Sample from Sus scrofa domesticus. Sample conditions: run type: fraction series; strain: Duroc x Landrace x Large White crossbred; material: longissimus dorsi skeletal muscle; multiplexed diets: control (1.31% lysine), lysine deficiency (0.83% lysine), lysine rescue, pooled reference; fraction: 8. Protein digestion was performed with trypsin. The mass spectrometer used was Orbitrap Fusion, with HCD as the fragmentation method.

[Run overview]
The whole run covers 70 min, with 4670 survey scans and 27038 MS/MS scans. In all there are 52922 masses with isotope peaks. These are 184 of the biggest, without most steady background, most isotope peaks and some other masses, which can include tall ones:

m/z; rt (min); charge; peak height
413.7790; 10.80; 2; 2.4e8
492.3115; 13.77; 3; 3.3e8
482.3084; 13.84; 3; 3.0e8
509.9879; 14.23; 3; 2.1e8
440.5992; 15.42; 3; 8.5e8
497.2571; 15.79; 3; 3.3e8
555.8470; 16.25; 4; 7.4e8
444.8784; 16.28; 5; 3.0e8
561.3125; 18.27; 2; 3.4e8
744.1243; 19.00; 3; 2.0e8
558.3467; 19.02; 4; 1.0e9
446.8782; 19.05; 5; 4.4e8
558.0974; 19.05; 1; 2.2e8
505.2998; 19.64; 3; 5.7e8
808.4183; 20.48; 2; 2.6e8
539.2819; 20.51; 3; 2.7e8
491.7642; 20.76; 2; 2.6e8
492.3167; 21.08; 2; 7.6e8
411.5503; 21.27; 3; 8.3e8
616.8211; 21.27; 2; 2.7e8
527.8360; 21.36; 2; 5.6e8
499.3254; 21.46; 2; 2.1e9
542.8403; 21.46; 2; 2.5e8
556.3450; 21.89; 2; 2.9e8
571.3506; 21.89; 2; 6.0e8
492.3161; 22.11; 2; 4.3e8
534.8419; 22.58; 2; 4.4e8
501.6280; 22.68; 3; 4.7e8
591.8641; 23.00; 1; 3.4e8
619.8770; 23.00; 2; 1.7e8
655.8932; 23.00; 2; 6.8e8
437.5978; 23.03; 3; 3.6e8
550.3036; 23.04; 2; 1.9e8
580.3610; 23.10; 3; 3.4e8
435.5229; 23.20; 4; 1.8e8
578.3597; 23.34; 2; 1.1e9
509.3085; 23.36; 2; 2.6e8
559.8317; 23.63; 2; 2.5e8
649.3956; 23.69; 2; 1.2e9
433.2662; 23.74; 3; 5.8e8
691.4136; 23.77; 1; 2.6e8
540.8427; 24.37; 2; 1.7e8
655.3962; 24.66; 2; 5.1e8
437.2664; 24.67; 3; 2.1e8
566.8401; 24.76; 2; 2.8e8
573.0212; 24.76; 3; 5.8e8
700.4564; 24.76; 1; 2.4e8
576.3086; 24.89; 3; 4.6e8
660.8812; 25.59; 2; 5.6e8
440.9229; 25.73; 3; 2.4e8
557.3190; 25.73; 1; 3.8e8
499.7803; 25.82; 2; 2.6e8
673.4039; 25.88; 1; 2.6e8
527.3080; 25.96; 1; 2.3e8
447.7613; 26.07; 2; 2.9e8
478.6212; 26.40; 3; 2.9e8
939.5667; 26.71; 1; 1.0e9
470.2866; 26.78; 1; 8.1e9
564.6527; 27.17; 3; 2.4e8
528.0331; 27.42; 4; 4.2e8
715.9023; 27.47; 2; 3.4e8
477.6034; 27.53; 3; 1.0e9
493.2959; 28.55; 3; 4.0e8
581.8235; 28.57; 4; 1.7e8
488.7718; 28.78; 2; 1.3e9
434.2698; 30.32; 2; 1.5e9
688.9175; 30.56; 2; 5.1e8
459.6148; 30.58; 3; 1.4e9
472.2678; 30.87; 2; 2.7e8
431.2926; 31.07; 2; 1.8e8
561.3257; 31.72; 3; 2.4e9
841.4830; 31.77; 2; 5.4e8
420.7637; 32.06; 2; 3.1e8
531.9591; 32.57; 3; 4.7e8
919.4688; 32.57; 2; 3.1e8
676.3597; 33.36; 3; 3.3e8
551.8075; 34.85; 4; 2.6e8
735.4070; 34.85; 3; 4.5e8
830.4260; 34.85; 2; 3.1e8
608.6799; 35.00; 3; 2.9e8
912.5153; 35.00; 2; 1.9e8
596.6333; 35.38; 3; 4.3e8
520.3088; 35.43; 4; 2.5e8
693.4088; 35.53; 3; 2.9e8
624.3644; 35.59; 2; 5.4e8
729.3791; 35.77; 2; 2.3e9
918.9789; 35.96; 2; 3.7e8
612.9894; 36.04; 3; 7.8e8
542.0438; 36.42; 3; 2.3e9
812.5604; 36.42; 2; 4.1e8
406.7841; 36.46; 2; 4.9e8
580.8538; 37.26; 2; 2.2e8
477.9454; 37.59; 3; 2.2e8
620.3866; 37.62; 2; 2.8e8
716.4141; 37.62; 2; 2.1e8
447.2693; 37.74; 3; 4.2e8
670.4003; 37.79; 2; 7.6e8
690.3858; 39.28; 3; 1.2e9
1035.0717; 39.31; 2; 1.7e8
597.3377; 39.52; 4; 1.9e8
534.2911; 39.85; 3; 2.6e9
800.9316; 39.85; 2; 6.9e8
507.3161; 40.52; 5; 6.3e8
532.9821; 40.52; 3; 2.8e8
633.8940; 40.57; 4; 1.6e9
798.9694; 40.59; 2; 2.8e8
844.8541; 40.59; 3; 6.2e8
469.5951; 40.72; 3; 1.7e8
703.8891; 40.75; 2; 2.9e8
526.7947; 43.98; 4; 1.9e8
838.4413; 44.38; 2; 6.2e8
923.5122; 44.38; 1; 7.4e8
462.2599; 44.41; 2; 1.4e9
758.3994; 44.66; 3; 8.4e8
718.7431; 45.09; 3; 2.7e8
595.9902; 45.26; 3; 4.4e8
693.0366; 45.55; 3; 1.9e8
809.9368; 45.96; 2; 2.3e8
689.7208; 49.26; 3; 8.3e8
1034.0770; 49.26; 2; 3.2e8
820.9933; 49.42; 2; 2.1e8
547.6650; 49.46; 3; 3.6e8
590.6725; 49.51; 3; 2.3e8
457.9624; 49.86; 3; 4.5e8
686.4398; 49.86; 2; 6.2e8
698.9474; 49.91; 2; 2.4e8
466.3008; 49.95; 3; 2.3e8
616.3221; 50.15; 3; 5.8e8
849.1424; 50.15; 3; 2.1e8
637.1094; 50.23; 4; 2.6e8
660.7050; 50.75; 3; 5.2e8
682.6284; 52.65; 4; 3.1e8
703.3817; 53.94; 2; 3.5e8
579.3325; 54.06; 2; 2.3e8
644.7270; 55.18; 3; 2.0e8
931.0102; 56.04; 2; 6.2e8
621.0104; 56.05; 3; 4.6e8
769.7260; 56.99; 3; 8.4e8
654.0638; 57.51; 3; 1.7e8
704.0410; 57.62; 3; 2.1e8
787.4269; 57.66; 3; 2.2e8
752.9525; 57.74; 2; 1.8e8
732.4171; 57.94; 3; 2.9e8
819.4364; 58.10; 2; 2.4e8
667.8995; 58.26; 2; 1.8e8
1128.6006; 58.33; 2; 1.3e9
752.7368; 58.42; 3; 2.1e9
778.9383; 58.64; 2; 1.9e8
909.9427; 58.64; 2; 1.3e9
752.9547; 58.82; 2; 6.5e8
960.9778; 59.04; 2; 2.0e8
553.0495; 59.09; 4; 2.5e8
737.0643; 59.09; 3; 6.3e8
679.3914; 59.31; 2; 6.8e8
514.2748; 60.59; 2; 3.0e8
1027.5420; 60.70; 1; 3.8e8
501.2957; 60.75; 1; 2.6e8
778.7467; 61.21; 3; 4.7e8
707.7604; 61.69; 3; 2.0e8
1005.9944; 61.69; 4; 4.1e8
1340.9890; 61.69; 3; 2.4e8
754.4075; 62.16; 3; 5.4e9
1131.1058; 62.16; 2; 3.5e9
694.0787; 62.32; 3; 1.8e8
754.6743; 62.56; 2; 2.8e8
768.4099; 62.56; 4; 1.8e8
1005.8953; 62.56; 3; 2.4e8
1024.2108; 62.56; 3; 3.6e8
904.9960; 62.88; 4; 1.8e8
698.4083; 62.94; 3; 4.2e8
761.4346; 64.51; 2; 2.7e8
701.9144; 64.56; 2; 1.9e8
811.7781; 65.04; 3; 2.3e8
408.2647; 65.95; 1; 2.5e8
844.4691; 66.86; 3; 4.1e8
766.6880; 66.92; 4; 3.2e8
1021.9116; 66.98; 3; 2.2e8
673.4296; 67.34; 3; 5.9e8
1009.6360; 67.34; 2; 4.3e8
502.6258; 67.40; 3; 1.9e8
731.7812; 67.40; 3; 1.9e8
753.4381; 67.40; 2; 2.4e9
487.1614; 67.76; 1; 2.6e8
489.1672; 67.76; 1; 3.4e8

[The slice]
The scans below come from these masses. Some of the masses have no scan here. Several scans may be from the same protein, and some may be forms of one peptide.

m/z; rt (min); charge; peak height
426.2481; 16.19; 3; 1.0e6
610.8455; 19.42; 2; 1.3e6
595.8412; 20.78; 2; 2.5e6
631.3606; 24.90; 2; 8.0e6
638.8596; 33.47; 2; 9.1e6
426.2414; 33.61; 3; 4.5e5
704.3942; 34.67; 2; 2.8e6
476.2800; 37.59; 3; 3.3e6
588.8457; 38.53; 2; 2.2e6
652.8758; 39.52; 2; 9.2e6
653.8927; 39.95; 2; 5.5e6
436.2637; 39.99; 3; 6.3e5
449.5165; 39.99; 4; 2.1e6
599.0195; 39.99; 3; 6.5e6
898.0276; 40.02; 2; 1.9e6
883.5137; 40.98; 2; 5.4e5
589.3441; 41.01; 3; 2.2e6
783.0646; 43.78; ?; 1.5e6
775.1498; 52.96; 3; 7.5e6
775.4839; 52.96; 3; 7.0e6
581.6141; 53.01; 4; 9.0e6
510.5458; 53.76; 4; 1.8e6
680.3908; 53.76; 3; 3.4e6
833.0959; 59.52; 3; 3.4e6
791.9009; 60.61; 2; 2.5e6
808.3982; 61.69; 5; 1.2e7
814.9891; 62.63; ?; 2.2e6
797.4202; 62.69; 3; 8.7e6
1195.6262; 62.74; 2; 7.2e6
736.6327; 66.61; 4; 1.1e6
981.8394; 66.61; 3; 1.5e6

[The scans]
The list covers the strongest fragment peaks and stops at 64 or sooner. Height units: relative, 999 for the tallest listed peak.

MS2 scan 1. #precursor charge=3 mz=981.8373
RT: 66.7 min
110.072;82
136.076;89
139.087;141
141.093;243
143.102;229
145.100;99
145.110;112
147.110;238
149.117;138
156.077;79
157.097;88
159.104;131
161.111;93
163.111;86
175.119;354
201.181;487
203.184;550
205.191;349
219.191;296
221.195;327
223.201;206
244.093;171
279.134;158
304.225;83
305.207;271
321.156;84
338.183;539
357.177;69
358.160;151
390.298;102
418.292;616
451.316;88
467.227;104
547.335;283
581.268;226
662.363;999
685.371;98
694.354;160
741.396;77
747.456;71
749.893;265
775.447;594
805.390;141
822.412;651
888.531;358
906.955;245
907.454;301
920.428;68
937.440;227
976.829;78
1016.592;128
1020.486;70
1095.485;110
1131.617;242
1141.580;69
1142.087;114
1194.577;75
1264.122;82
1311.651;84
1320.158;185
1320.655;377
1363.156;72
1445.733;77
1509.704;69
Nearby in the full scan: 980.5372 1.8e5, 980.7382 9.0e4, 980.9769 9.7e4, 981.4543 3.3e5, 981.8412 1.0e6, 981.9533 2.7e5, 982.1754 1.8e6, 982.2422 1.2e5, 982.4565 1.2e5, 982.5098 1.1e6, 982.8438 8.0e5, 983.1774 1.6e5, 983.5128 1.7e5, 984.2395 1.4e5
ID: (+304.21)-LEDLLQDAQDEK(+304.21)DQLNEYR
Confidence: very high
Peak identities:
| m/z | ion |
|---|---|
| 662.363 | b3 |
| 822.412 | y6 |
| 418.292 | b1 |
| 775.447 | b4 |
| 338.183 | y2 |
| 888.531 | b5 |
| 175.119 | y1 |
| 907.454 | y12++ isotope |
| 547.335 | b2 |
| 749.893 | y9++ |
| 906.955 | y12++ |
| 1131.617 | b7 |
| 937.440 | y7 |
| 581.268 | y4 |
| 244.093 | internal QD |
| 694.354 | y5 |
| 358.160 | internal EDL |
| 805.390 | y6-NH3 |
| 1016.592 | b6 |
| 1142.087 | y16++ isotope |
| 467.227 | y3 |
| 390.298 | a1 |
| 685.371 | y8++ |
| 136.076 | imm. Y |
| 321.156 | y2-NH3 |
| 1445.733 | b10 |
| 747.456 | a4 |
| 357.177 | internal LQD |
| 1141.580 | y16++ |

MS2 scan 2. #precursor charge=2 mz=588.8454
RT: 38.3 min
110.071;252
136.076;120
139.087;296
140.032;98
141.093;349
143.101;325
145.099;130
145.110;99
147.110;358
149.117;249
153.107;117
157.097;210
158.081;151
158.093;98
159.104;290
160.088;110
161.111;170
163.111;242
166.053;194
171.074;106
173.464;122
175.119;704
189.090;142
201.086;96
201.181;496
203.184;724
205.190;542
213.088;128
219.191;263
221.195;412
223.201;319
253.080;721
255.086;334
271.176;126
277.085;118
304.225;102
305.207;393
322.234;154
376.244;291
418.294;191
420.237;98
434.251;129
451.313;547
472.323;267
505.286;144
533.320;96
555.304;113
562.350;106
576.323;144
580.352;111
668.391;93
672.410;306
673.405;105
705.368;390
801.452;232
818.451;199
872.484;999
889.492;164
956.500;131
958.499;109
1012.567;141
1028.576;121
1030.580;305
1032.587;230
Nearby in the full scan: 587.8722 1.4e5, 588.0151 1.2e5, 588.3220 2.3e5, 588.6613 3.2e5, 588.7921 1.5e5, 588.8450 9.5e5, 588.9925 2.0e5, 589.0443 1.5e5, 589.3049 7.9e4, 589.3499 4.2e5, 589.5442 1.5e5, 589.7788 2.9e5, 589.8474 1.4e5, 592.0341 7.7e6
ID: (+304.21)-AEAELALR
Confidence: very high
Peak identities:
| m/z | ion |
|---|---|
| 175.119 | y1 |
| 705.368 | b4 |
| 672.410 | y6 |
| 376.244 | b1 |
| 472.323 | y4 |
| 801.452 | y7 |
| 818.451 | b5 |
| 889.492 | b6 |
| 505.286 | b2 |
| 576.323 | b3 |
| 271.176 | y2-NH3 |
| 158.093 | y1-NH3 |

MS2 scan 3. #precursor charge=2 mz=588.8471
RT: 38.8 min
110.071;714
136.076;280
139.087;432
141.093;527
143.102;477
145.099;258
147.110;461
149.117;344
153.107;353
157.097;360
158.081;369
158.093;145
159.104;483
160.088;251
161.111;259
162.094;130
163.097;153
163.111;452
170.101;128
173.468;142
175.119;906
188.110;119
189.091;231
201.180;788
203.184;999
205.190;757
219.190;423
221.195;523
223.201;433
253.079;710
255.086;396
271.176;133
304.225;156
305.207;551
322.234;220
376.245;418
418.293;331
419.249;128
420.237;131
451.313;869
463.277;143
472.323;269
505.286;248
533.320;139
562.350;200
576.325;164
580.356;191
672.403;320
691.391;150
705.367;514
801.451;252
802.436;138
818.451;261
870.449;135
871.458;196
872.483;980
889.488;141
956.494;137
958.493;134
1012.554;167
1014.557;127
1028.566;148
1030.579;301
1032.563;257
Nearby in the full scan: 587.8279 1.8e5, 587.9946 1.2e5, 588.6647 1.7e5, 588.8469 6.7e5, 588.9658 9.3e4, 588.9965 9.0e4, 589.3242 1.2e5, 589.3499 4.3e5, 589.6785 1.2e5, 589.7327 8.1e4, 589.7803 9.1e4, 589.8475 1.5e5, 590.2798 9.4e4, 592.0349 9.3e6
The same precursor as scan 2 and at about the same time. Shared peaks include that scan's b3, b4, b5, b6, y1, y4, y6 and y7.
ID: (+304.21)-AEAELALR
Confidence: very high
Peak identities:
| m/z | ion |
|---|---|
| 175.119 | y1 |
| 705.367 | b4 |
| 376.245 | b1 |
| 672.403 | y6 |
| 472.323 | y4 |
| 818.451 | b5 |
| 801.451 | y7 |
| 505.286 | b2 |
| 576.325 | b3 |
| 158.093 | y1-NH3 |
| 889.488 | b6 |
| 271.176 | y2-NH3 |

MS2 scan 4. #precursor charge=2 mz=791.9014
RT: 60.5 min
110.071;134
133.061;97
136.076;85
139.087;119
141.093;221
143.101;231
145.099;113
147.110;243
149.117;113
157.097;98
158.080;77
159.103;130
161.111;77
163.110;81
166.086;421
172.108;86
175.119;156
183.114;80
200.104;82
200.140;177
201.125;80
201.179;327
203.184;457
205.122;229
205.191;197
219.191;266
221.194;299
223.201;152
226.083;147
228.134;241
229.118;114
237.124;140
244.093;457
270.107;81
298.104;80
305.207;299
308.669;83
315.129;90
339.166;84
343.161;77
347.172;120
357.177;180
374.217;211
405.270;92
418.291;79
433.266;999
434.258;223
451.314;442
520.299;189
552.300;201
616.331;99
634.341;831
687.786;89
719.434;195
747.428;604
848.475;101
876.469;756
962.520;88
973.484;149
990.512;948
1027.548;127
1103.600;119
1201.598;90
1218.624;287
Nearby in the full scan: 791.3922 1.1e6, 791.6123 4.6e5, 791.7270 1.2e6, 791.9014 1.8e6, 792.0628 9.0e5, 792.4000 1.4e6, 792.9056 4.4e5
ID: (+304.21)-QSNLENLDQAF
Confidence: very high
Peak identities:
| m/z | ion |
|---|---|
| 433.266 | b1 |
| 990.512 | b6 |
| 634.341 | b3 |
| 876.469 | b5 |
| 747.428 | b4 |
| 244.093 | internal EN |
| 166.086 | y1 |
| 1218.624 | b8 |
| 228.134 | internal NL |
| 719.434 | a4 |
| 520.299 | b2 |
| 357.177 | internal NLE |
| 200.140 | internal NL-CO |
| 973.484 | b6-NH3 |
| 226.083 | internal EN-H2O |
| 237.124 | y2 |
| 347.172 | y3-H2O |
| 1103.600 | b7 |
| 229.118 | internal LD |
| 848.475 | a5 |
| 616.331 | b3-H2O |
| 405.270 | a1 |
| 1201.598 | b8-NH3 |
| 315.129 | internal DQA |
| 962.520 | a6 |
| 172.108 | internal QA-CO |
| 339.166 | internal NLE-H2O |
| 200.104 | internal QA |
| 343.161 | internal NLD |

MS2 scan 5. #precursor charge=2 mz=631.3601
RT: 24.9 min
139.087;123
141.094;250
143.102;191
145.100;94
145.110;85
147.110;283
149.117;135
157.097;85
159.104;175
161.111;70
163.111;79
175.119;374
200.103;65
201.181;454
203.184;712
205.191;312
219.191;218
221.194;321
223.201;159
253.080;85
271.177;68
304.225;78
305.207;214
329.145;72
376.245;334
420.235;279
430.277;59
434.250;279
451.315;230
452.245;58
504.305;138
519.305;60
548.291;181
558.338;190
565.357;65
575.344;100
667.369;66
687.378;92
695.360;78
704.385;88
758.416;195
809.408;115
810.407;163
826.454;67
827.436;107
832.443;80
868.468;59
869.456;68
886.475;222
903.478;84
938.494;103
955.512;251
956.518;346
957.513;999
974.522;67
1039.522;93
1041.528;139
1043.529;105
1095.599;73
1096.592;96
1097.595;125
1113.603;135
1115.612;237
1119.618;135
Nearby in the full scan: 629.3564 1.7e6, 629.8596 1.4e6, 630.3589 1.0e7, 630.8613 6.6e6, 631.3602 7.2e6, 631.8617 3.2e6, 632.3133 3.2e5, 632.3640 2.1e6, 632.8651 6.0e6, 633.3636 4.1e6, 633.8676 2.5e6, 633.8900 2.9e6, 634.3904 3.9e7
ID: (+304.21)-AQAEQAALR
Confidence: very high
Peak identities:
| m/z | ion |
|---|---|
| 175.119 | y1 |
| 956.518 | b7-H2O |
| 376.245 | b1 |
| 886.475 | y8 |
| 758.416 | y7 |
| 558.338 | y5 |
| 504.305 | b2 |
| 575.344 | b3 |
| 687.378 | y6 |
| 704.385 | b4 |
| 903.478 | b6 |
| 832.443 | b5 |
| 329.145 | internal QAE |
| 271.177 | y2-NH3 |
| 869.456 | y8-NH3 |
| 974.522 | b7 |
| 430.277 | y4 |
| 868.468 | y8-H2O |

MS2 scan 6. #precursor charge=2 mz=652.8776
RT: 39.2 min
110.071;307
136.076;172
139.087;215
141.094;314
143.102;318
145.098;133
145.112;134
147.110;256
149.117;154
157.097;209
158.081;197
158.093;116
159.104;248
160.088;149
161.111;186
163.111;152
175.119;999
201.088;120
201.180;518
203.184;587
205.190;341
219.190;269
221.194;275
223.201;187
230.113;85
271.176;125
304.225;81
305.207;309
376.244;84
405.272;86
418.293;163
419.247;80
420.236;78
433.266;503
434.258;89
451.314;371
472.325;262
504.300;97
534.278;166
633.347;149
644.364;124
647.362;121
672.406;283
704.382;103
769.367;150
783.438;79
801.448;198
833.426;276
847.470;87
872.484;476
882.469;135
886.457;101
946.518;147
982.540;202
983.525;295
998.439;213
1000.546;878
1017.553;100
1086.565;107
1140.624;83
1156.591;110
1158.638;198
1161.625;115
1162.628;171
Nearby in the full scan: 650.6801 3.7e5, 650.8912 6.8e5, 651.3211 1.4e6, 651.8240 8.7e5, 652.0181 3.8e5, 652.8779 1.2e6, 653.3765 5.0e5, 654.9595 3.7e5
Compared with scan 3, the neutral mass is about 128.06 Da heavier. Recurring here: that scan's y1, y4, y6 and y7. Shifted by that mass: that scan's b2 to 633.347 (b3 here), b3 to 704.382 (b4 here), b4 to 833.426 (b5 here), b5 to 946.518 (b6 here), b6 to 1017.553 (b7 here).
ID: (+304.21)-QAEAELALR
Confidence: very high
Peak identities:
| m/z | ion |
|---|---|
| 175.119 | y1 |
| 433.266 | b1 |
| 872.484 | y8 |
| 672.406 | y6 |
| 833.426 | b5 |
| 472.325 | y4 |
| 801.448 | y7 |
| 633.347 | b3 |
| 946.518 | b6 |
| 271.176 | y2-NH3 |
| 644.364 | prec-NH3++ |
| 158.093 | y1-NH3 |
| 704.382 | b4 |
| 1017.553 | b7 |
| 405.272 | a1 |
| 783.438 | y7-H2O |

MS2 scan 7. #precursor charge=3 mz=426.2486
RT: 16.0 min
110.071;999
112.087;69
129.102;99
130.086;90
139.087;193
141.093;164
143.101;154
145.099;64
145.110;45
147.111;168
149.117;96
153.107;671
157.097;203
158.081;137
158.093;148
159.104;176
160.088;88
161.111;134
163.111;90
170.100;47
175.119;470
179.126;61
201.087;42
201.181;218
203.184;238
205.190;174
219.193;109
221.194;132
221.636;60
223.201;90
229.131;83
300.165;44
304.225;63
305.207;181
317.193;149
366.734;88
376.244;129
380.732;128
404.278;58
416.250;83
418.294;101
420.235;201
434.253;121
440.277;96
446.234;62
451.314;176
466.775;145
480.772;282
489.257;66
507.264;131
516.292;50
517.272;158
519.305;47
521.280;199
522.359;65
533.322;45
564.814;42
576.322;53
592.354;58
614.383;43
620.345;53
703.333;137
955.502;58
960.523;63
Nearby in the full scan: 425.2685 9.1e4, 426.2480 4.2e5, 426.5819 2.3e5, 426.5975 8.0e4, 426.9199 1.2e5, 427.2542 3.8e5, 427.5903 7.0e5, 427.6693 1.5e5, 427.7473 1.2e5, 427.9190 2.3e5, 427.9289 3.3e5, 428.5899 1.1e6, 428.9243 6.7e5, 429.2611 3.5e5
ID: (+304.21)-LRGEAEAAR
Confidence: very high
Peak identities:
| m/z | ion |
|---|---|
| 175.119 | y1 |
| 480.772 | b6++ |
| 517.272 | y5 |
| 317.193 | y3 |
| 158.093 | y1-NH3 |
| 703.333 | y7 |
| 380.732 | b4++ |
| 418.294 | b1 |
| 229.131 | y2-NH3 |
| 416.250 | b5++ |
| 112.087 | imm. R-NH3 |
| 960.523 | b6 |
| 446.234 | y4 |
| 516.292 | b7++ |
| 300.165 | y3-NH3 |
| 614.383 | b3-NH3 |

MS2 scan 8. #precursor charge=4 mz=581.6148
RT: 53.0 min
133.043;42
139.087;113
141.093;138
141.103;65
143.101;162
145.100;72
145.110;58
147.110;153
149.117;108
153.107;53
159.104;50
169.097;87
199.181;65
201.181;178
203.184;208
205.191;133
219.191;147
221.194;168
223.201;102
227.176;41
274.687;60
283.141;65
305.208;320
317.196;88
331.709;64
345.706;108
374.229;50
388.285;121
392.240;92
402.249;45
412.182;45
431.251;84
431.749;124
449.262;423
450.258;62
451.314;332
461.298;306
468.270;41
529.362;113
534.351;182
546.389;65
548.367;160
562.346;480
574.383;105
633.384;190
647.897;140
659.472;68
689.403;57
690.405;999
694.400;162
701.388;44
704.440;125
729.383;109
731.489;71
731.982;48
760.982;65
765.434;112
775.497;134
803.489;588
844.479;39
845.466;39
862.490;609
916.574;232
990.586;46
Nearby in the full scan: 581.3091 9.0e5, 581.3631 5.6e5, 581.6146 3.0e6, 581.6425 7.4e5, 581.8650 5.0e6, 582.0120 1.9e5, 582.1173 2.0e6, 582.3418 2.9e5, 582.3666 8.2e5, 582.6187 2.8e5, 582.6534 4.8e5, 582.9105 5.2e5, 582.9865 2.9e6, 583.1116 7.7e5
ID: (+304.21)-SGIAGLLLK(+304.21)PANEK(+304.21)
Confidence: very high
Peak identities:
| m/z | ion |
|---|---|
| 690.405 | b5 |
| 862.490 | y5 |
| 803.489 | b6 |
| 562.346 | b3 |
| 449.262 | b2 |
| 451.314 | y1 |
| 916.574 | b7 |
| 633.384 | b4 |
| 534.351 | a3 |
| 694.400 | y3 |
| 647.897 | y6++ |
| 775.497 | a6 |
| 704.440 | y7++ |
| 431.749 | y5++ |
| 765.434 | y4 |
| 392.240 | b1 |
| 169.097 | internal PA |
| 431.251 | b2-H2O |
| 659.472 | internal LLK(+304.21) |
| 141.103 | internal PA-CO |
| 283.141 | internal PAN |
| 199.181 | internal LL-CO |
| 760.982 | y8++ |
| 546.389 | internal LK(+304.21) |
| 412.182 | internal PANE |
| 227.176 | internal LL |
| 844.479 | y5-H2O |
| 845.466 | y5-NH3 |

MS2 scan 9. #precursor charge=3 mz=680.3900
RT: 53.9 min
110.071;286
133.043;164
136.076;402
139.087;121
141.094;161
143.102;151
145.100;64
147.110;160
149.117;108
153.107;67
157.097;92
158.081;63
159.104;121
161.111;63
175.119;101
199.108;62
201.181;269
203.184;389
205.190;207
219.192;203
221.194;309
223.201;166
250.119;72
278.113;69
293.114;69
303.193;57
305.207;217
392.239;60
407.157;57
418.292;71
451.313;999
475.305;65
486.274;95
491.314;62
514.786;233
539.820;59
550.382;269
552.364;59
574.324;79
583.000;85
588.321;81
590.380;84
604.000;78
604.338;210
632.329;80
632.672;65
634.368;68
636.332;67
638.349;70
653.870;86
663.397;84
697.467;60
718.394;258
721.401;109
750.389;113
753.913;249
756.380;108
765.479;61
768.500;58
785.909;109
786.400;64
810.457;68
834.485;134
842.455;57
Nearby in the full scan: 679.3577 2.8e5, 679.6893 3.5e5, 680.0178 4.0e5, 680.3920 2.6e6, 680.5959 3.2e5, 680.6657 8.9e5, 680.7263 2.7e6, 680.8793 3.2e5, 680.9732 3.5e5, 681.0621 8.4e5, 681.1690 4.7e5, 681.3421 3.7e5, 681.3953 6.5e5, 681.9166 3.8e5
ID: (+304.21)-SLESLHGFVAAATK(+304.21)
Confidence: very high
Peak identities:
| m/z | ion |
|---|---|
| 451.313 | y1 |
| 110.071 | imm. H |
| 514.786 | b7++ |
| 834.485 | b5 |
| 721.401 | b4 |
| 486.274 | b6++ |
| 588.321 | b8++ |
| 634.368 | b3 |
| 765.479 | y5 |
| 392.239 | b1 |
| 552.364 | y2 |

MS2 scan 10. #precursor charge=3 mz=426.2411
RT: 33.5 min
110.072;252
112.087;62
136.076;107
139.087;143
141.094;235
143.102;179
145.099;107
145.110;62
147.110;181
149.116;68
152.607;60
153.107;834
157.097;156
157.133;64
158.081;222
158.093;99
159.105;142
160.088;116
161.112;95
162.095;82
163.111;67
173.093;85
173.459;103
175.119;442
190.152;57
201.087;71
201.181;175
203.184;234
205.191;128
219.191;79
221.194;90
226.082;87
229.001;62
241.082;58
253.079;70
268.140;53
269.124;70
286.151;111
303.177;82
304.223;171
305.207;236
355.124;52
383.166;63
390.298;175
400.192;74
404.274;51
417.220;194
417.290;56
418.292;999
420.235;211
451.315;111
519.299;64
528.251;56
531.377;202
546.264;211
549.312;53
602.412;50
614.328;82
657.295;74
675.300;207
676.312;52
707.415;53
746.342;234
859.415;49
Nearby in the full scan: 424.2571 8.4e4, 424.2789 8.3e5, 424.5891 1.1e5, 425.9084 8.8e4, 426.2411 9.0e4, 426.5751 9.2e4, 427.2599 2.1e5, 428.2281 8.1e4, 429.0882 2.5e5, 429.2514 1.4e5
ID: (+304.21)-LLAEENQR
Confidence: very high
Peak identities:
| m/z | ion |
|---|---|
| 418.292 | b1 |
| 175.119 | y1 |
| 746.342 | y6 |
| 420.235 | prec-H2O+++ |
| 546.264 | y4 |
| 675.300 | y5 |
| 531.377 | b2 |
| 417.220 | y3 |
| 390.298 | a1 |
| 286.151 | y2-NH3 |
| 158.093 | y1-NH3 |
| 303.177 | y2 |
| 657.295 | y5-H2O |
| 400.192 | y3-NH3 |
| 112.087 | imm. R-NH3 |
| 528.251 | y4-H2O |
| 602.412 | b3 |
| 859.415 | y7 |

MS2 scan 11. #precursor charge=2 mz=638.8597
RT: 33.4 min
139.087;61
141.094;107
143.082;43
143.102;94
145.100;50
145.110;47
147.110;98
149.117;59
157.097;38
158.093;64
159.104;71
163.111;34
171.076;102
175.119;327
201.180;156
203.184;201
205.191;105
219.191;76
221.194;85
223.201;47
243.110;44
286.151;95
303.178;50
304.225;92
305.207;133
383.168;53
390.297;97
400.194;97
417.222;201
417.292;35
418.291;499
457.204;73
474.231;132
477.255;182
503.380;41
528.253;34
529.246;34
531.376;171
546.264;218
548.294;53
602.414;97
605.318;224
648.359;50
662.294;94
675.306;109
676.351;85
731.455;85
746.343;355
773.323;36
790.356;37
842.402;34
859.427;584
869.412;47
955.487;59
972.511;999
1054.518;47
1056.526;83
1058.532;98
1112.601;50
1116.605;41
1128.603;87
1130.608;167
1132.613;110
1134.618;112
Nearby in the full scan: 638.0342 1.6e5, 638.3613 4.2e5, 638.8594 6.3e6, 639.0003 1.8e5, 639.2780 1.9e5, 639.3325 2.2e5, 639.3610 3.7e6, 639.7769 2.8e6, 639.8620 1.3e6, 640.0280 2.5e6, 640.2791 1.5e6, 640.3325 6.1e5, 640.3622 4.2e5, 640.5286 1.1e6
Same neutral mass as scan 10, at another charge and at about the same time. Recurring here: scan 10's b3, y1, y2, y3, y4, y5, y6 and y7.
ID: (+304.21)-LLAEENQR
Confidence: very high
Peak identities:
| m/z | ion |
|---|---|
| 859.427 | y7 |
| 746.343 | y6 |
| 175.119 | y1 |
| 546.264 | y4 |
| 417.222 | y3 |
| 531.376 | b2 |
| 675.306 | y5 |
| 400.194 | y3-NH3 |
| 602.414 | b3 |
| 286.151 | y2-NH3 |
| 731.455 | b4 |
| 158.093 | y1-NH3 |
| 303.178 | y2 |
| 243.110 | internal NQ |
| 503.380 | a2 |
| 528.253 | y4-H2O |
| 842.402 | y7-NH3 |

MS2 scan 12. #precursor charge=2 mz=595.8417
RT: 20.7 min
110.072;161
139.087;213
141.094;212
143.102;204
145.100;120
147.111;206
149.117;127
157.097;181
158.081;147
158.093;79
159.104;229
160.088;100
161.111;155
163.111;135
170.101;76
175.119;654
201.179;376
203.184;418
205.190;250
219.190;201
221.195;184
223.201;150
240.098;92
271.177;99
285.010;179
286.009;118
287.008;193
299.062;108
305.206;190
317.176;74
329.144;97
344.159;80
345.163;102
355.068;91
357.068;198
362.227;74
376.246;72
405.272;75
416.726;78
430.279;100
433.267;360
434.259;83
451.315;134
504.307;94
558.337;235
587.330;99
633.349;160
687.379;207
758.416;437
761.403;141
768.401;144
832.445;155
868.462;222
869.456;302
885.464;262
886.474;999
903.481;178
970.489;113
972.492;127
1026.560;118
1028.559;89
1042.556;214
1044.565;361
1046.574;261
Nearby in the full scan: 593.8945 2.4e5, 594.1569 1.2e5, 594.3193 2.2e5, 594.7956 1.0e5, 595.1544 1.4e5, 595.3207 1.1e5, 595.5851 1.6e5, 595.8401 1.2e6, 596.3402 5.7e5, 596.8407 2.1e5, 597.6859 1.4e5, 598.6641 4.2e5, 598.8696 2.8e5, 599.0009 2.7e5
Compared with scan 5, the neutral mass is about 71.04 Da lighter. Shared peaks include that scan's y1, y4, y5, y6 and y7. Shifted by that mass: scan 5's b2 to 433.267 (b1 here), b3 to 504.307 (b2 here), b4 to 633.349 (b3 here), b5 to 761.403 (b4 here), b6 to 832.445 (b5 here).
ID: (+304.21)-QAEQAALR
Confidence: very high
Peak identities:
| m/z | ion |
|---|---|
| 886.474 | b6-NH3 |
| 175.119 | y1 |
| 758.416 | y7 |
| 433.267 | b1 |
| 885.464 | b6-H2O |
| 558.337 | y5 |
| 687.379 | y6 |
| 903.481 | b6 |
| 633.349 | b3 |
| 832.445 | b5 |
| 761.403 | b4 |
| 430.279 | y4 |
| 271.177 | y2-NH3 |
| 587.330 | prec-NH3++ |
| 329.144 | internal AEQ |
| 504.307 | b2 |
| 158.093 | y1-NH3 |
| 405.272 | a1 |

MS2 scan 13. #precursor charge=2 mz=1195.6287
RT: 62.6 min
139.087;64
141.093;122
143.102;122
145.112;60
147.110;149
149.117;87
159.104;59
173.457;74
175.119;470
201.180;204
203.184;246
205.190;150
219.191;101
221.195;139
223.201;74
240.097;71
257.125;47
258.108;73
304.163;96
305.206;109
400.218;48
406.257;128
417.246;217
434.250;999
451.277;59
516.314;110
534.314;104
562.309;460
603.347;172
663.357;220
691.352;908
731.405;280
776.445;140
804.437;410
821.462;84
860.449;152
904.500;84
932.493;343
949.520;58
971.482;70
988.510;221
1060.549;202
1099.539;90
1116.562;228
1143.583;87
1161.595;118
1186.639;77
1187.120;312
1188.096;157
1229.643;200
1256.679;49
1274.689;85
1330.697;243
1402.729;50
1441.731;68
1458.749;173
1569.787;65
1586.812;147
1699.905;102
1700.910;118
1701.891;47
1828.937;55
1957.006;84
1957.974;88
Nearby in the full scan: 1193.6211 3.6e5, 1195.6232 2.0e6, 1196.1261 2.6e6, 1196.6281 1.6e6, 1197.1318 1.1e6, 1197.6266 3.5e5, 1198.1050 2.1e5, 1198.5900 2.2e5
ID: (+304.21)-EQELQQTLQQEQSVLER
Confidence: very high
Peak identities:
| m/z | ion |
|---|---|
| 434.250 | b1 |
| 691.352 | b3 |
| 175.119 | y1 |
| 562.309 | b2 |
| 804.437 | b4 |
| 932.493 | b5 |
| 1187.120 | prec-NH3++ |
| 731.405 | y6 |
| 1330.697 | y11 |
| 1116.562 | y9 |
| 988.510 | y8 |
| 663.357 | a3 |
| 417.246 | y3 |
| 1060.549 | b6 |
| 1229.643 | y10 |
| 1458.749 | y12 |
| 603.347 | y5 |
| 860.449 | y7 |
| 1586.812 | y13 |
| 776.445 | a4 |
| 406.257 | a1 |
| 1700.910 | y14 isotope |
| 1161.595 | b7 |
| 516.314 | y4 |
| 534.314 | a2 |
| 1699.905 | y14 |
| 304.163 | y2 |
| 1099.539 | y9-NH3 |
| 1143.583 | b7-H2O |
| 1274.689 | b8 |
| 1957.006 | y16 |
| 904.500 | a5 |
| 1186.639 | prec-H2O++ |
| 258.108 | internal QE |
| 240.097 | internal QE-H2O |
| 971.482 | y8-NH3 |
| 1441.731 | y12-NH3 |
| 1569.787 | y13-NH3 |
| 1828.937 | y15 |
| 1402.729 | b9 |
| 1256.679 | b8-H2O |
| 400.218 | y3-NH3 |
| 257.125 | internal QQ |

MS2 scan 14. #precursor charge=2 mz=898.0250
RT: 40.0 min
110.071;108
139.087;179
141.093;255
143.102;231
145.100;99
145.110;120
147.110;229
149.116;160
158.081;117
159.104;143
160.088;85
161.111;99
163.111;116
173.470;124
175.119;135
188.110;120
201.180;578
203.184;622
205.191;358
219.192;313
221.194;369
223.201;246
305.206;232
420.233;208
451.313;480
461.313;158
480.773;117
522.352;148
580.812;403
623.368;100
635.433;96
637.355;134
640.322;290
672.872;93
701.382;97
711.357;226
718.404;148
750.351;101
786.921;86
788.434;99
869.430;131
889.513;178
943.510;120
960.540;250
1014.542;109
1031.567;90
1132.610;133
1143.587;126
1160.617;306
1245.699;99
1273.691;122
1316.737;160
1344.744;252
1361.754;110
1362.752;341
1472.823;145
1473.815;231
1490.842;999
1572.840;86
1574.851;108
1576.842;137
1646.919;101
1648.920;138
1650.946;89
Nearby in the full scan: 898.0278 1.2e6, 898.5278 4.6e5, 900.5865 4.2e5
ID: (+304.21)-RQELEAELAK(+304.21)
Confidence: very high
Peak identities:
| m/z | ion |
|---|---|
| 451.313 | y1 |
| 580.812 | b7++ |
| 1160.617 | b7 |
| 1344.744 | b9 |
| 960.540 | b5 |
| 889.513 | prec-NH3++ |
| 1316.737 | y9-H2O |
| 461.313 | b1 |
| 718.404 | b3 |
| 522.352 | y2 |
| 637.355 | b8++ |
| 1143.587 | b7-NH3 |
| 1273.691 | b8 |
| 943.510 | b5-NH3 |
| 480.773 | b5++ |
| 1014.542 | b6-NH3 |
| 1245.699 | a8 |
| 701.382 | b3-NH3 |
| 635.433 | y3 |
| 672.872 | b9++ |
| 1031.567 | b6 |

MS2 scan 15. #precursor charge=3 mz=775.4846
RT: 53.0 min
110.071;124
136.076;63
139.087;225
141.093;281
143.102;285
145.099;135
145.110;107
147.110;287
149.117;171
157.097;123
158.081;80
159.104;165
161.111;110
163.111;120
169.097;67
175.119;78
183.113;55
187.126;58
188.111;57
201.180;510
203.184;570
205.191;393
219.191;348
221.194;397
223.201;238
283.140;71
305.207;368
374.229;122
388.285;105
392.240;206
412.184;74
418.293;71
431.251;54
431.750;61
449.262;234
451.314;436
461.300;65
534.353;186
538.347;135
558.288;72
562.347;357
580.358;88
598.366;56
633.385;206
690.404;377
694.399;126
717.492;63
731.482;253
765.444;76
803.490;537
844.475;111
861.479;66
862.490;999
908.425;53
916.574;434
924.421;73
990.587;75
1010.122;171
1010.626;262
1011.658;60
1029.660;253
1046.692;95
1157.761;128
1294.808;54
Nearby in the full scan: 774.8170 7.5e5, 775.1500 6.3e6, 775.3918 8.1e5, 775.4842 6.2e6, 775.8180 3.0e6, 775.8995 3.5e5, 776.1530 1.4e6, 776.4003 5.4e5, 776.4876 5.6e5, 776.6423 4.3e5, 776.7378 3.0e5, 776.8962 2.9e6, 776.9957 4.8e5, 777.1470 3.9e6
ID: (+304.21)-SGIAGLLLK(+304.21)PANEK(+304.21) isolated at M+1
Confidence: very high
Peak identities:
| m/z | ion |
|---|---|
| 862.490 | y5 |
| 803.490 | b6 |
| 451.314 | y1 |
| 916.574 | b7 |
| 690.404 | b5 |
| 562.347 | b3 |
| 1029.660 | b8 |
| 731.482 | b9++ |
| 449.262 | b2 |
| 633.385 | b4 |
| 392.240 | b1 |
| 534.353 | a3 |
| 694.399 | y3 |
| 844.475 | y5-H2O |
| 580.358 | y2 |
| 765.444 | y4 |
| 412.184 | internal PANE |
| 283.140 | internal PAN |
| 169.097 | internal PA |
| 431.750 | y5++ |
| 1011.658 | b8-H2O |
| 1294.808 | y6 |
| 431.251 | b2-H2O |

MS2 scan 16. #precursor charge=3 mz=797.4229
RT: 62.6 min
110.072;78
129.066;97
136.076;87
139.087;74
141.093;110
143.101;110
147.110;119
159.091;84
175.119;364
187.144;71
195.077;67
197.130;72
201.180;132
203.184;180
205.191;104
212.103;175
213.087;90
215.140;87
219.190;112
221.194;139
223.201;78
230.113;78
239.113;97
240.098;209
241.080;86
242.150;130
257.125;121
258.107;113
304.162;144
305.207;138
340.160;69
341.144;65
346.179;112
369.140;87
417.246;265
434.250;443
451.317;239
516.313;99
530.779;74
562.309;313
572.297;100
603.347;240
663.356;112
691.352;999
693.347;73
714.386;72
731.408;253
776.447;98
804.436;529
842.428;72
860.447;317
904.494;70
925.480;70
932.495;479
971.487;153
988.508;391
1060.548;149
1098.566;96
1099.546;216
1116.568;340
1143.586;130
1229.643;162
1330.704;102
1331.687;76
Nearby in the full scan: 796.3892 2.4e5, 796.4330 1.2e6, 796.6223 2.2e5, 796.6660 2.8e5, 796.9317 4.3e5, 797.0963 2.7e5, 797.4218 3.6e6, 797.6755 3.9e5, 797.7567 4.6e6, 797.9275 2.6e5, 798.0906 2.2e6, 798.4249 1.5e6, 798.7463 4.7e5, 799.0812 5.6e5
Same neutral mass as scan 13, in a different charge state and at about the same time. The peaks in common include scan 13's y4, y5, y6, y7, y8, y9, y10 and y11.
ID: (+304.21)-EQELQQTLQQEQSVLER
Confidence: very high
Peak identities:
| m/z | ion |
|---|---|
| 691.352 | b3 |
| 804.436 | b4 |
| 932.495 | b5 |
| 434.250 | b1 |
| 988.508 | y8 |
| 175.119 | y1 |
| 1116.568 | y9 |
| 860.447 | y7 |
| 562.309 | b2 |
| 417.246 | y3 |
| 731.408 | y6 |
| 603.347 | y5 |
| 1099.546 | y9-NH3 |
| 240.098 | internal QE-H2O |
| 212.103 | internal QT-H2O |
| 1229.643 | y10 |
| 971.487 | y8-NH3 |
| 1060.548 | b6 |
| 304.162 | y2 |
| 242.150 | internal LQ |
| 1143.586 | b7-H2O |
| 257.125 | internal QQ |
| 258.107 | internal QE |
| 663.356 | a3 |
| 1330.704 | y11 |
| 516.313 | y4 |
| 776.447 | a4 |
| 1098.566 | y9-H2O |
| 215.140 | internal TL |
| 230.113 | internal QT |
| 714.386 | y6-NH3 |
| 197.130 | internal TL-H2O |
| 842.428 | y7-H2O |
| 187.144 | internal TL-CO |

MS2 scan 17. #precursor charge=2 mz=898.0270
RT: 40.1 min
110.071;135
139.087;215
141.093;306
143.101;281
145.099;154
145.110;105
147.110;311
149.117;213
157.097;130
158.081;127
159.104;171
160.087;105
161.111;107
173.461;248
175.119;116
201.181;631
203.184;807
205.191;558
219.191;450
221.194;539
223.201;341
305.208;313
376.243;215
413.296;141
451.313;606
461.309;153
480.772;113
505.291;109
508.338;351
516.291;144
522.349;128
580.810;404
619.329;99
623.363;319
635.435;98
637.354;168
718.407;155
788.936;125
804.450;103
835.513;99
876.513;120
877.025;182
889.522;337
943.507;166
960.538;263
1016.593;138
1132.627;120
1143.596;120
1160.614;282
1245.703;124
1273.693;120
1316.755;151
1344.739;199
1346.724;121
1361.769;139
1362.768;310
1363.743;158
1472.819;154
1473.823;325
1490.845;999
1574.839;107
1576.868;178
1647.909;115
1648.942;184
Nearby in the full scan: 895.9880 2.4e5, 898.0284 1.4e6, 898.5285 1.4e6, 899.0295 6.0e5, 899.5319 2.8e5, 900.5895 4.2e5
The same precursor as scan 14 and at about the same time. Shared peaks include that scan's b7, b7++, b8, b8++, b9, y1, y2 and y3.
ID: (+304.21)-RQELEAELAK(+304.21)
Confidence: very high
Peak identities:
| m/z | ion |
|---|---|
| 451.313 | y1 |
| 580.810 | b7++ |
| 889.522 | prec-NH3++ |
| 305.208 | intact tag |
| 1160.614 | b7 |
| 960.538 | b5 |
| 1344.739 | b9 |
| 637.354 | b8++ |
| 943.507 | b5-NH3 |
| 718.407 | b3 |
| 461.309 | b1 |
| 516.291 | b6++ |
| 522.349 | y2 |
| 1245.703 | a8 |
| 1273.693 | b8 |
| 1143.596 | b7-NH3 |
| 480.772 | b5++ |
| 835.513 | y5 |
| 635.435 | y3 |

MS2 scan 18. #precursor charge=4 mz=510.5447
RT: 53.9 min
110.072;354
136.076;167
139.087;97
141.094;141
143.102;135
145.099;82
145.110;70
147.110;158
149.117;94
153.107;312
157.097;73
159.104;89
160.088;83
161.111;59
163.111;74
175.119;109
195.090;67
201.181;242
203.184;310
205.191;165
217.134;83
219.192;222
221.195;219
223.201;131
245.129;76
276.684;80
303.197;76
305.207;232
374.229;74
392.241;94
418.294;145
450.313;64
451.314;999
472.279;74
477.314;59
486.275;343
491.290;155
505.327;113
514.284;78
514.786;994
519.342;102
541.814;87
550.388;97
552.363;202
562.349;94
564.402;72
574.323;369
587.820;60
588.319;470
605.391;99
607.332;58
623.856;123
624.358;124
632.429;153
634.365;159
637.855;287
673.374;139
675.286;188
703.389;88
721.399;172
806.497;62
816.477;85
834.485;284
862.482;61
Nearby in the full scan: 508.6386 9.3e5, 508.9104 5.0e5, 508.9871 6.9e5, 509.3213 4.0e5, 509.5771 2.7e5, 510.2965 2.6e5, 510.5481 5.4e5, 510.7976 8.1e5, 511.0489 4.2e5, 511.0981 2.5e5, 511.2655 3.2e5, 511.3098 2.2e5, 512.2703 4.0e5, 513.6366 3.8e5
Same neutral mass as scan 9, at another charge and at about the same time. Shared peaks include that scan's b3, b4, b5, b6++, b7++, b8++, y1 and y2.
ID: (+304.21)-SLESLHGFVAAATK(+304.21)
Confidence: very high
Peak identities:
| m/z | ion |
|---|---|
| 451.314 | y1 |
| 514.786 | b7++ |
| 588.319 | b8++ |
| 110.072 | imm. H |
| 486.275 | b6++ |
| 637.855 | b9++ |
| 834.485 | b5 |
| 552.363 | y2 |
| 721.399 | b4 |
| 634.365 | b3 |
| 673.374 | b10++ |
| 505.327 | b2 |
| 605.391 | y3-H2O |
| 392.241 | b1 |
| 703.389 | b4-H2O |
| 816.477 | b5-H2O |
| 276.684 | y2++ |
| 303.197 | y3-H2O++ |

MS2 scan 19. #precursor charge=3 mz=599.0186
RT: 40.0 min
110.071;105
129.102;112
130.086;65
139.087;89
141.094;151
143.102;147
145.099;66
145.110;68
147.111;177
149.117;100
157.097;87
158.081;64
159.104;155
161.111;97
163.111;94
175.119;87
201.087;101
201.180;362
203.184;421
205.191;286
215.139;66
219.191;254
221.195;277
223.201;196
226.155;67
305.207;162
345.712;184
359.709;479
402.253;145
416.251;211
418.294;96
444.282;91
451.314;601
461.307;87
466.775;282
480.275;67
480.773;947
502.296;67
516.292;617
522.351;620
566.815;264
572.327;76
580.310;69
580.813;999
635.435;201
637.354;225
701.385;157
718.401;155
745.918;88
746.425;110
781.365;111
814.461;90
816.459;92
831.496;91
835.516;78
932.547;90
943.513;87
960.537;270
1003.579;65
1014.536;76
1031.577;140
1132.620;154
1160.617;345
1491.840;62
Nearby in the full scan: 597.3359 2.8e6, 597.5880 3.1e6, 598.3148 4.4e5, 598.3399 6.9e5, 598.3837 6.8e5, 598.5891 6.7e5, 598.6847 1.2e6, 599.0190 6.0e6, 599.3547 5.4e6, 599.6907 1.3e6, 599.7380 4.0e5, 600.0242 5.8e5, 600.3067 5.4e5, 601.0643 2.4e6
The same neutral mass as scan 14, in a different charge state and at about the same time. Recurring here: scan 14's b5++, b6, b7, b7++, b8++, y1, y2 and y3.
ID: (+304.21)-RQELEAELAK(+304.21)
Confidence: very high
Peak identities:
| m/z | ion |
|---|---|
| 580.813 | b7++ |
| 480.773 | b5++ |
| 522.351 | y2 |
| 516.292 | b6++ |
| 451.314 | y1 |
| 359.709 | b3++ |
| 1160.617 | b7 |
| 960.537 | b5 |
| 637.354 | b8++ |
| 416.251 | b4++ |
| 635.435 | y3 |
| 701.385 | b3-NH3 |
| 1132.620 | a7 |
| 1031.577 | b6 |
| 201.087 | internal EA |
| 831.496 | b4 |
| 814.461 | b4-NH3 |
| 932.547 | a5 |
| 943.513 | b5-NH3 |
| 461.307 | b1 |
| 835.516 | y5 |
| 1003.579 | a6 |

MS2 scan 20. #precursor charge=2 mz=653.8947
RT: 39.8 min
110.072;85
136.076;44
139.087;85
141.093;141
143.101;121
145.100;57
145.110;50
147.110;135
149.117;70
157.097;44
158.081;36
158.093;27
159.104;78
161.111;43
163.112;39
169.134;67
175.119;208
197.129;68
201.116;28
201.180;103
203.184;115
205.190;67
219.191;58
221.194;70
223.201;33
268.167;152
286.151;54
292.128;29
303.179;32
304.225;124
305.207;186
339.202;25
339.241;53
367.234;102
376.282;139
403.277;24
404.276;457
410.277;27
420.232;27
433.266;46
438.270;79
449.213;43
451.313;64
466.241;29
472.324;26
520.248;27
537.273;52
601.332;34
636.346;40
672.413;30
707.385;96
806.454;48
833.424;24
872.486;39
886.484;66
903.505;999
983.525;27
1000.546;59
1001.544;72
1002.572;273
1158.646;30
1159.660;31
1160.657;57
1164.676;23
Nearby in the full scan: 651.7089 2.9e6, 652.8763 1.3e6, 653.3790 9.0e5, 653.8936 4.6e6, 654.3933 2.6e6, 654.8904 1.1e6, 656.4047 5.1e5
ID: (+304.21)-VPVAVAYQR
Confidence: very high
Peak identities:
| m/z | ion |
|---|---|
| 903.505 | y8 |
| 175.119 | y1 |
| 268.167 | internal PVA |
| 376.282 | a1 |
| 367.234 | internal PVAV |
| 707.385 | y6 |
| 438.270 | internal PVAVA |
| 197.129 | internal PV |
| 169.134 | internal PV-CO |
| 886.484 | y8-NH3 |
| 286.151 | y2-NH3 |
| 806.454 | y7 |
| 136.076 | imm. Y |
| 449.213 | y3-NH3 |
| 636.346 | y5 |
| 601.332 | internal PVAVAY |
| 303.179 | y2 |
| 466.241 | y3 |
| 292.128 | internal YQ |
| 158.093 | y1-NH3 |
| 520.248 | y4-NH3 |

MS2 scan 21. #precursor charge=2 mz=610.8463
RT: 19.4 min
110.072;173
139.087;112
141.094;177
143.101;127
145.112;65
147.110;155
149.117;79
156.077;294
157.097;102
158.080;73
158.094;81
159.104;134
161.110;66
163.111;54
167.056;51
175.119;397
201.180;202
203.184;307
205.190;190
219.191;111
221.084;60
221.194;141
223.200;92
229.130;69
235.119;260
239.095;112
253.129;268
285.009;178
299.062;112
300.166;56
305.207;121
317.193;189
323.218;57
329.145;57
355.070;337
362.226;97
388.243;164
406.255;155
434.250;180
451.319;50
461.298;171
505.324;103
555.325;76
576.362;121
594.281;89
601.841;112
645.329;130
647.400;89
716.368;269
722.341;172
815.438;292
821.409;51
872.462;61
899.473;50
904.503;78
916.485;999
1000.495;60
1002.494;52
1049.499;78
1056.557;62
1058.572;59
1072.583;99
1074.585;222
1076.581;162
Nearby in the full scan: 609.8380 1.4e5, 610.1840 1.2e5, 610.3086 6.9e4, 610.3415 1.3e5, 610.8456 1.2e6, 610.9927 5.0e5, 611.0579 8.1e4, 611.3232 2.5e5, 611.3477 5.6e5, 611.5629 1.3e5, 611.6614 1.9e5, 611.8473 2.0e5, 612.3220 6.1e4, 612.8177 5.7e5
ID: (+304.21)-TVAAQEAAR
Confidence: very high
Peak identities:
| m/z | ion |
|---|---|
| 175.119 | y1 |
| 815.438 | y8 |
| 716.368 | y7 |
| 317.193 | y3 |
| 406.255 | b1 |
| 645.329 | y6 |
| 576.362 | b3 |
| 601.841 | prec-H2O++ |
| 505.324 | b2 |
| 647.400 | b4 |
| 158.094 | y1-NH3 |
| 904.503 | b6 |
| 229.130 | y2-NH3 |
| 329.145 | internal AQE |
| 300.166 | y3-NH3 |

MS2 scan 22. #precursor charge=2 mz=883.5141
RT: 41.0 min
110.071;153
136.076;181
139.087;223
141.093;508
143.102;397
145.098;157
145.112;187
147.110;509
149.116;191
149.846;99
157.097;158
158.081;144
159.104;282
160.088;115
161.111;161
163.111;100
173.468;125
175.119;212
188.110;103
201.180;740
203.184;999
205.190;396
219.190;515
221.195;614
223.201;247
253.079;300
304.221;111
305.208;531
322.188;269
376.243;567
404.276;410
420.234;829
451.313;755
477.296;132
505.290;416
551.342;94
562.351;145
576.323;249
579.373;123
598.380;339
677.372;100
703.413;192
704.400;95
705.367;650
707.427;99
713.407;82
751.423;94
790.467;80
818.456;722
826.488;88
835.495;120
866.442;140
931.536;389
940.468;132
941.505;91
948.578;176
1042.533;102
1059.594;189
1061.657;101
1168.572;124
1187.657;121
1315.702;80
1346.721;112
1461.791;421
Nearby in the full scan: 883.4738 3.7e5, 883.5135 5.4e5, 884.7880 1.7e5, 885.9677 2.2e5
ID: (+304.21)-AEAELLQQQK(+304.21)
Confidence: very high
Peak identities:
| m/z | ion |
|---|---|
| 451.313 | y1 |
| 818.456 | b5 |
| 705.367 | b4 |
| 376.243 | b1 |
| 505.290 | b2 |
| 931.536 | b6 |
| 576.323 | b3 |
| 1059.594 | b7 |
| 948.578 | y5 |
| 562.351 | y2-NH3 |
| 477.296 | a2 |
| 579.373 | y2 |
| 1187.657 | b8 |
| 835.495 | y4 |
| 1061.657 | y6 |
| 677.372 | a4 |
| 707.427 | y3 |
| 1315.702 | b9 |

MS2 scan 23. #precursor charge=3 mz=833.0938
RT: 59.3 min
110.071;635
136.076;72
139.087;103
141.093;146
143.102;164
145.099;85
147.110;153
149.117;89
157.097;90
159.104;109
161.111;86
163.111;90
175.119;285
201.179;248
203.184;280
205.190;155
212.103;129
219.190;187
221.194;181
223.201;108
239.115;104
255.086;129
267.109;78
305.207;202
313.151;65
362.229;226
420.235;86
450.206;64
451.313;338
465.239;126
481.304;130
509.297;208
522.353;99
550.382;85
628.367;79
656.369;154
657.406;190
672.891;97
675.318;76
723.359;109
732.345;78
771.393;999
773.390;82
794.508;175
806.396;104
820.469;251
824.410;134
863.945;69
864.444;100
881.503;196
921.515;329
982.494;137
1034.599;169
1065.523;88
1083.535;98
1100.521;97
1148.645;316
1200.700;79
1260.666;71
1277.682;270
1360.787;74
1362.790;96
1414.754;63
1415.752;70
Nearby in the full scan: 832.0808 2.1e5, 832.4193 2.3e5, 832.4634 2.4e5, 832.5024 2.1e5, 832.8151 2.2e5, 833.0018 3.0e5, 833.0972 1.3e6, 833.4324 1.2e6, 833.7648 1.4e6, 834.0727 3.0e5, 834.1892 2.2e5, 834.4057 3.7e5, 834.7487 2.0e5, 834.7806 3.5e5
ID: (+304.21)-GFFDPNTHENLTYGQLLAR
Confidence: very high
Peak identities:
| m/z | ion |
|---|---|
| 771.393 | b4 |
| 110.071 | imm. H |
| 921.515 | y8 |
| 1148.645 | y10 |
| 175.119 | y1 |
| 1277.682 | y11 |
| 820.469 | y7 |
| 362.229 | b1 |
| 509.297 | b2 |
| 657.406 | y6 |
| 1034.599 | y9 |
| 656.369 | b3 |
| 982.494 | b6 |
| 481.304 | a2 |
| 212.103 | internal PN |
| 239.115 | internal TH |
| 864.444 | y15++ isotope |
| 1083.535 | b7 |
| 1065.523 | b7-H2O |
| 628.367 | a3 |
| 267.109 | internal HE |
| 732.345 | b10++ |
| 675.318 | b9++ |
| 136.076 | imm. Y |
| 1260.666 | y11-NH3 |
| 1415.752 | y12 isotope |
| 863.945 | y15++ |
| 313.151 | internal PNT |
| 450.206 | internal PNTH |
| 1414.754 | y12 |

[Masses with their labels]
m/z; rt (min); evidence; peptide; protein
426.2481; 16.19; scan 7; (+304.21)-LRGEAEAAR; Plectin (A0A8D0NHE9)
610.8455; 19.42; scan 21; (+304.21)-TVAAQEAAR; Plectin (A0A8D0NHE9)
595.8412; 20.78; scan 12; (+304.21)-QAEQAALR; Plectin (A0A8D0NHE9)
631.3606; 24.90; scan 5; (+304.21)-AQAEQAALR; Plectin (A0A8D0NHE9)
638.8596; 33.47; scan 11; (+304.21)-LLAEENQR; Plectin (A0A8D0NHE9)
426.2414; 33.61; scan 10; (+304.21)-LLAEENQR; Plectin (A0A8D0NHE9)
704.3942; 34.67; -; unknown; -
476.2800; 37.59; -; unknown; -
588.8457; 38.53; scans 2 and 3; (+304.21)-AEAELALR; Plectin (A0A8D0NHE9)
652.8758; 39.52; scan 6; (+304.21)-QAEAELALR; Plectin (A0A8D0NHE9)
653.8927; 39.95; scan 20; (+304.21)-VPVAVAYQR; Plectin (A0A8D0NHE9)
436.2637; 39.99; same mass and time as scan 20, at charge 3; (+304.21)-VPVAVAYQR; Plectin (A0A8D0NHE9)
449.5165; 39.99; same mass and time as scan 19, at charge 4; (+304.21)-RQELEAELAK(+304.21); Plectin (A0A8D0NHE9)
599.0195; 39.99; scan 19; (+304.21)-RQELEAELAK(+304.21); Plectin (A0A8D0NHE9)
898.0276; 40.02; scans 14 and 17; (+304.21)-RQELEAELAK(+304.21); Plectin (A0A8D0NHE9)
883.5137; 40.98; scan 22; (+304.21)-AEAELLQQQK(+304.21); Plectin (A0A8D0NHE9)
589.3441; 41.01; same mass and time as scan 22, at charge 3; (+304.21)-AEAELLQQQK(+304.21); Plectin (A0A8D0NHE9)
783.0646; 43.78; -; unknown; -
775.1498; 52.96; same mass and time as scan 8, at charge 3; (+304.21)-SGIAGLLLK(+304.21)PANEK(+304.21); Plectin (A0A8D0NHE9)
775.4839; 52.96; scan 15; (+304.21)-SGIAGLLLK(+304.21)PANEK(+304.21) isolated at M+1; Plectin (A0A8D0NHE9)
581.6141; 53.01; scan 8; (+304.21)-SGIAGLLLK(+304.21)PANEK(+304.21); Plectin (A0A8D0NHE9)
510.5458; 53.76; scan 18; (+304.21)-SLESLHGFVAAATK(+304.21); Plectin (A0A8D0NHE9)
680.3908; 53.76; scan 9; (+304.21)-SLESLHGFVAAATK(+304.21); Plectin (A0A8D0NHE9)
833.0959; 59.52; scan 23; (+304.21)-GFFDPNTHENLTYGQLLAR; Plectin (A0A8D0NHE9)
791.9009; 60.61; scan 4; (+304.21)-QSNLENLDQAF; Plectin (A0A8D0NHE9)
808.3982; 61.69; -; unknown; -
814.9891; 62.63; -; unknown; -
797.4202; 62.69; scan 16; (+304.21)-EQELQQTLQQEQSVLER; Plectin (A0A8D0NHE9)
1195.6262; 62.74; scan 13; (+304.21)-EQELQQTLQQEQSVLER; Plectin (A0A8D0NHE9)
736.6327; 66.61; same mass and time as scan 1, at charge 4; (+304.21)-LEDLLQDAQDEK(+304.21)DQLNEYR; Plectin (A0A8D0NHE9)
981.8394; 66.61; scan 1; (+304.21)-LEDLLQDAQDEK(+304.21)DQLNEYR; Plectin (A0A8D0NHE9)

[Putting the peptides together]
- Scans 1, 2, 3, 4, 5, 6, 7, 8, 9, 10, 11, 12, 13, 14, 15, 16, 17, 18, 19, 20, 21, 22 and 23: 16 peptides of Plectin (A0A8D0NHE9). These scans cover residues 1013-1023, 1398-1411, 1522-1540, 2274-2282, 2512-2521, 2824-2849, 2912-2920, 3046-3054, 3089-3098, 3348-3355, 3458-3471, 3586-3594 and 4270-4288 of its 5470 residues.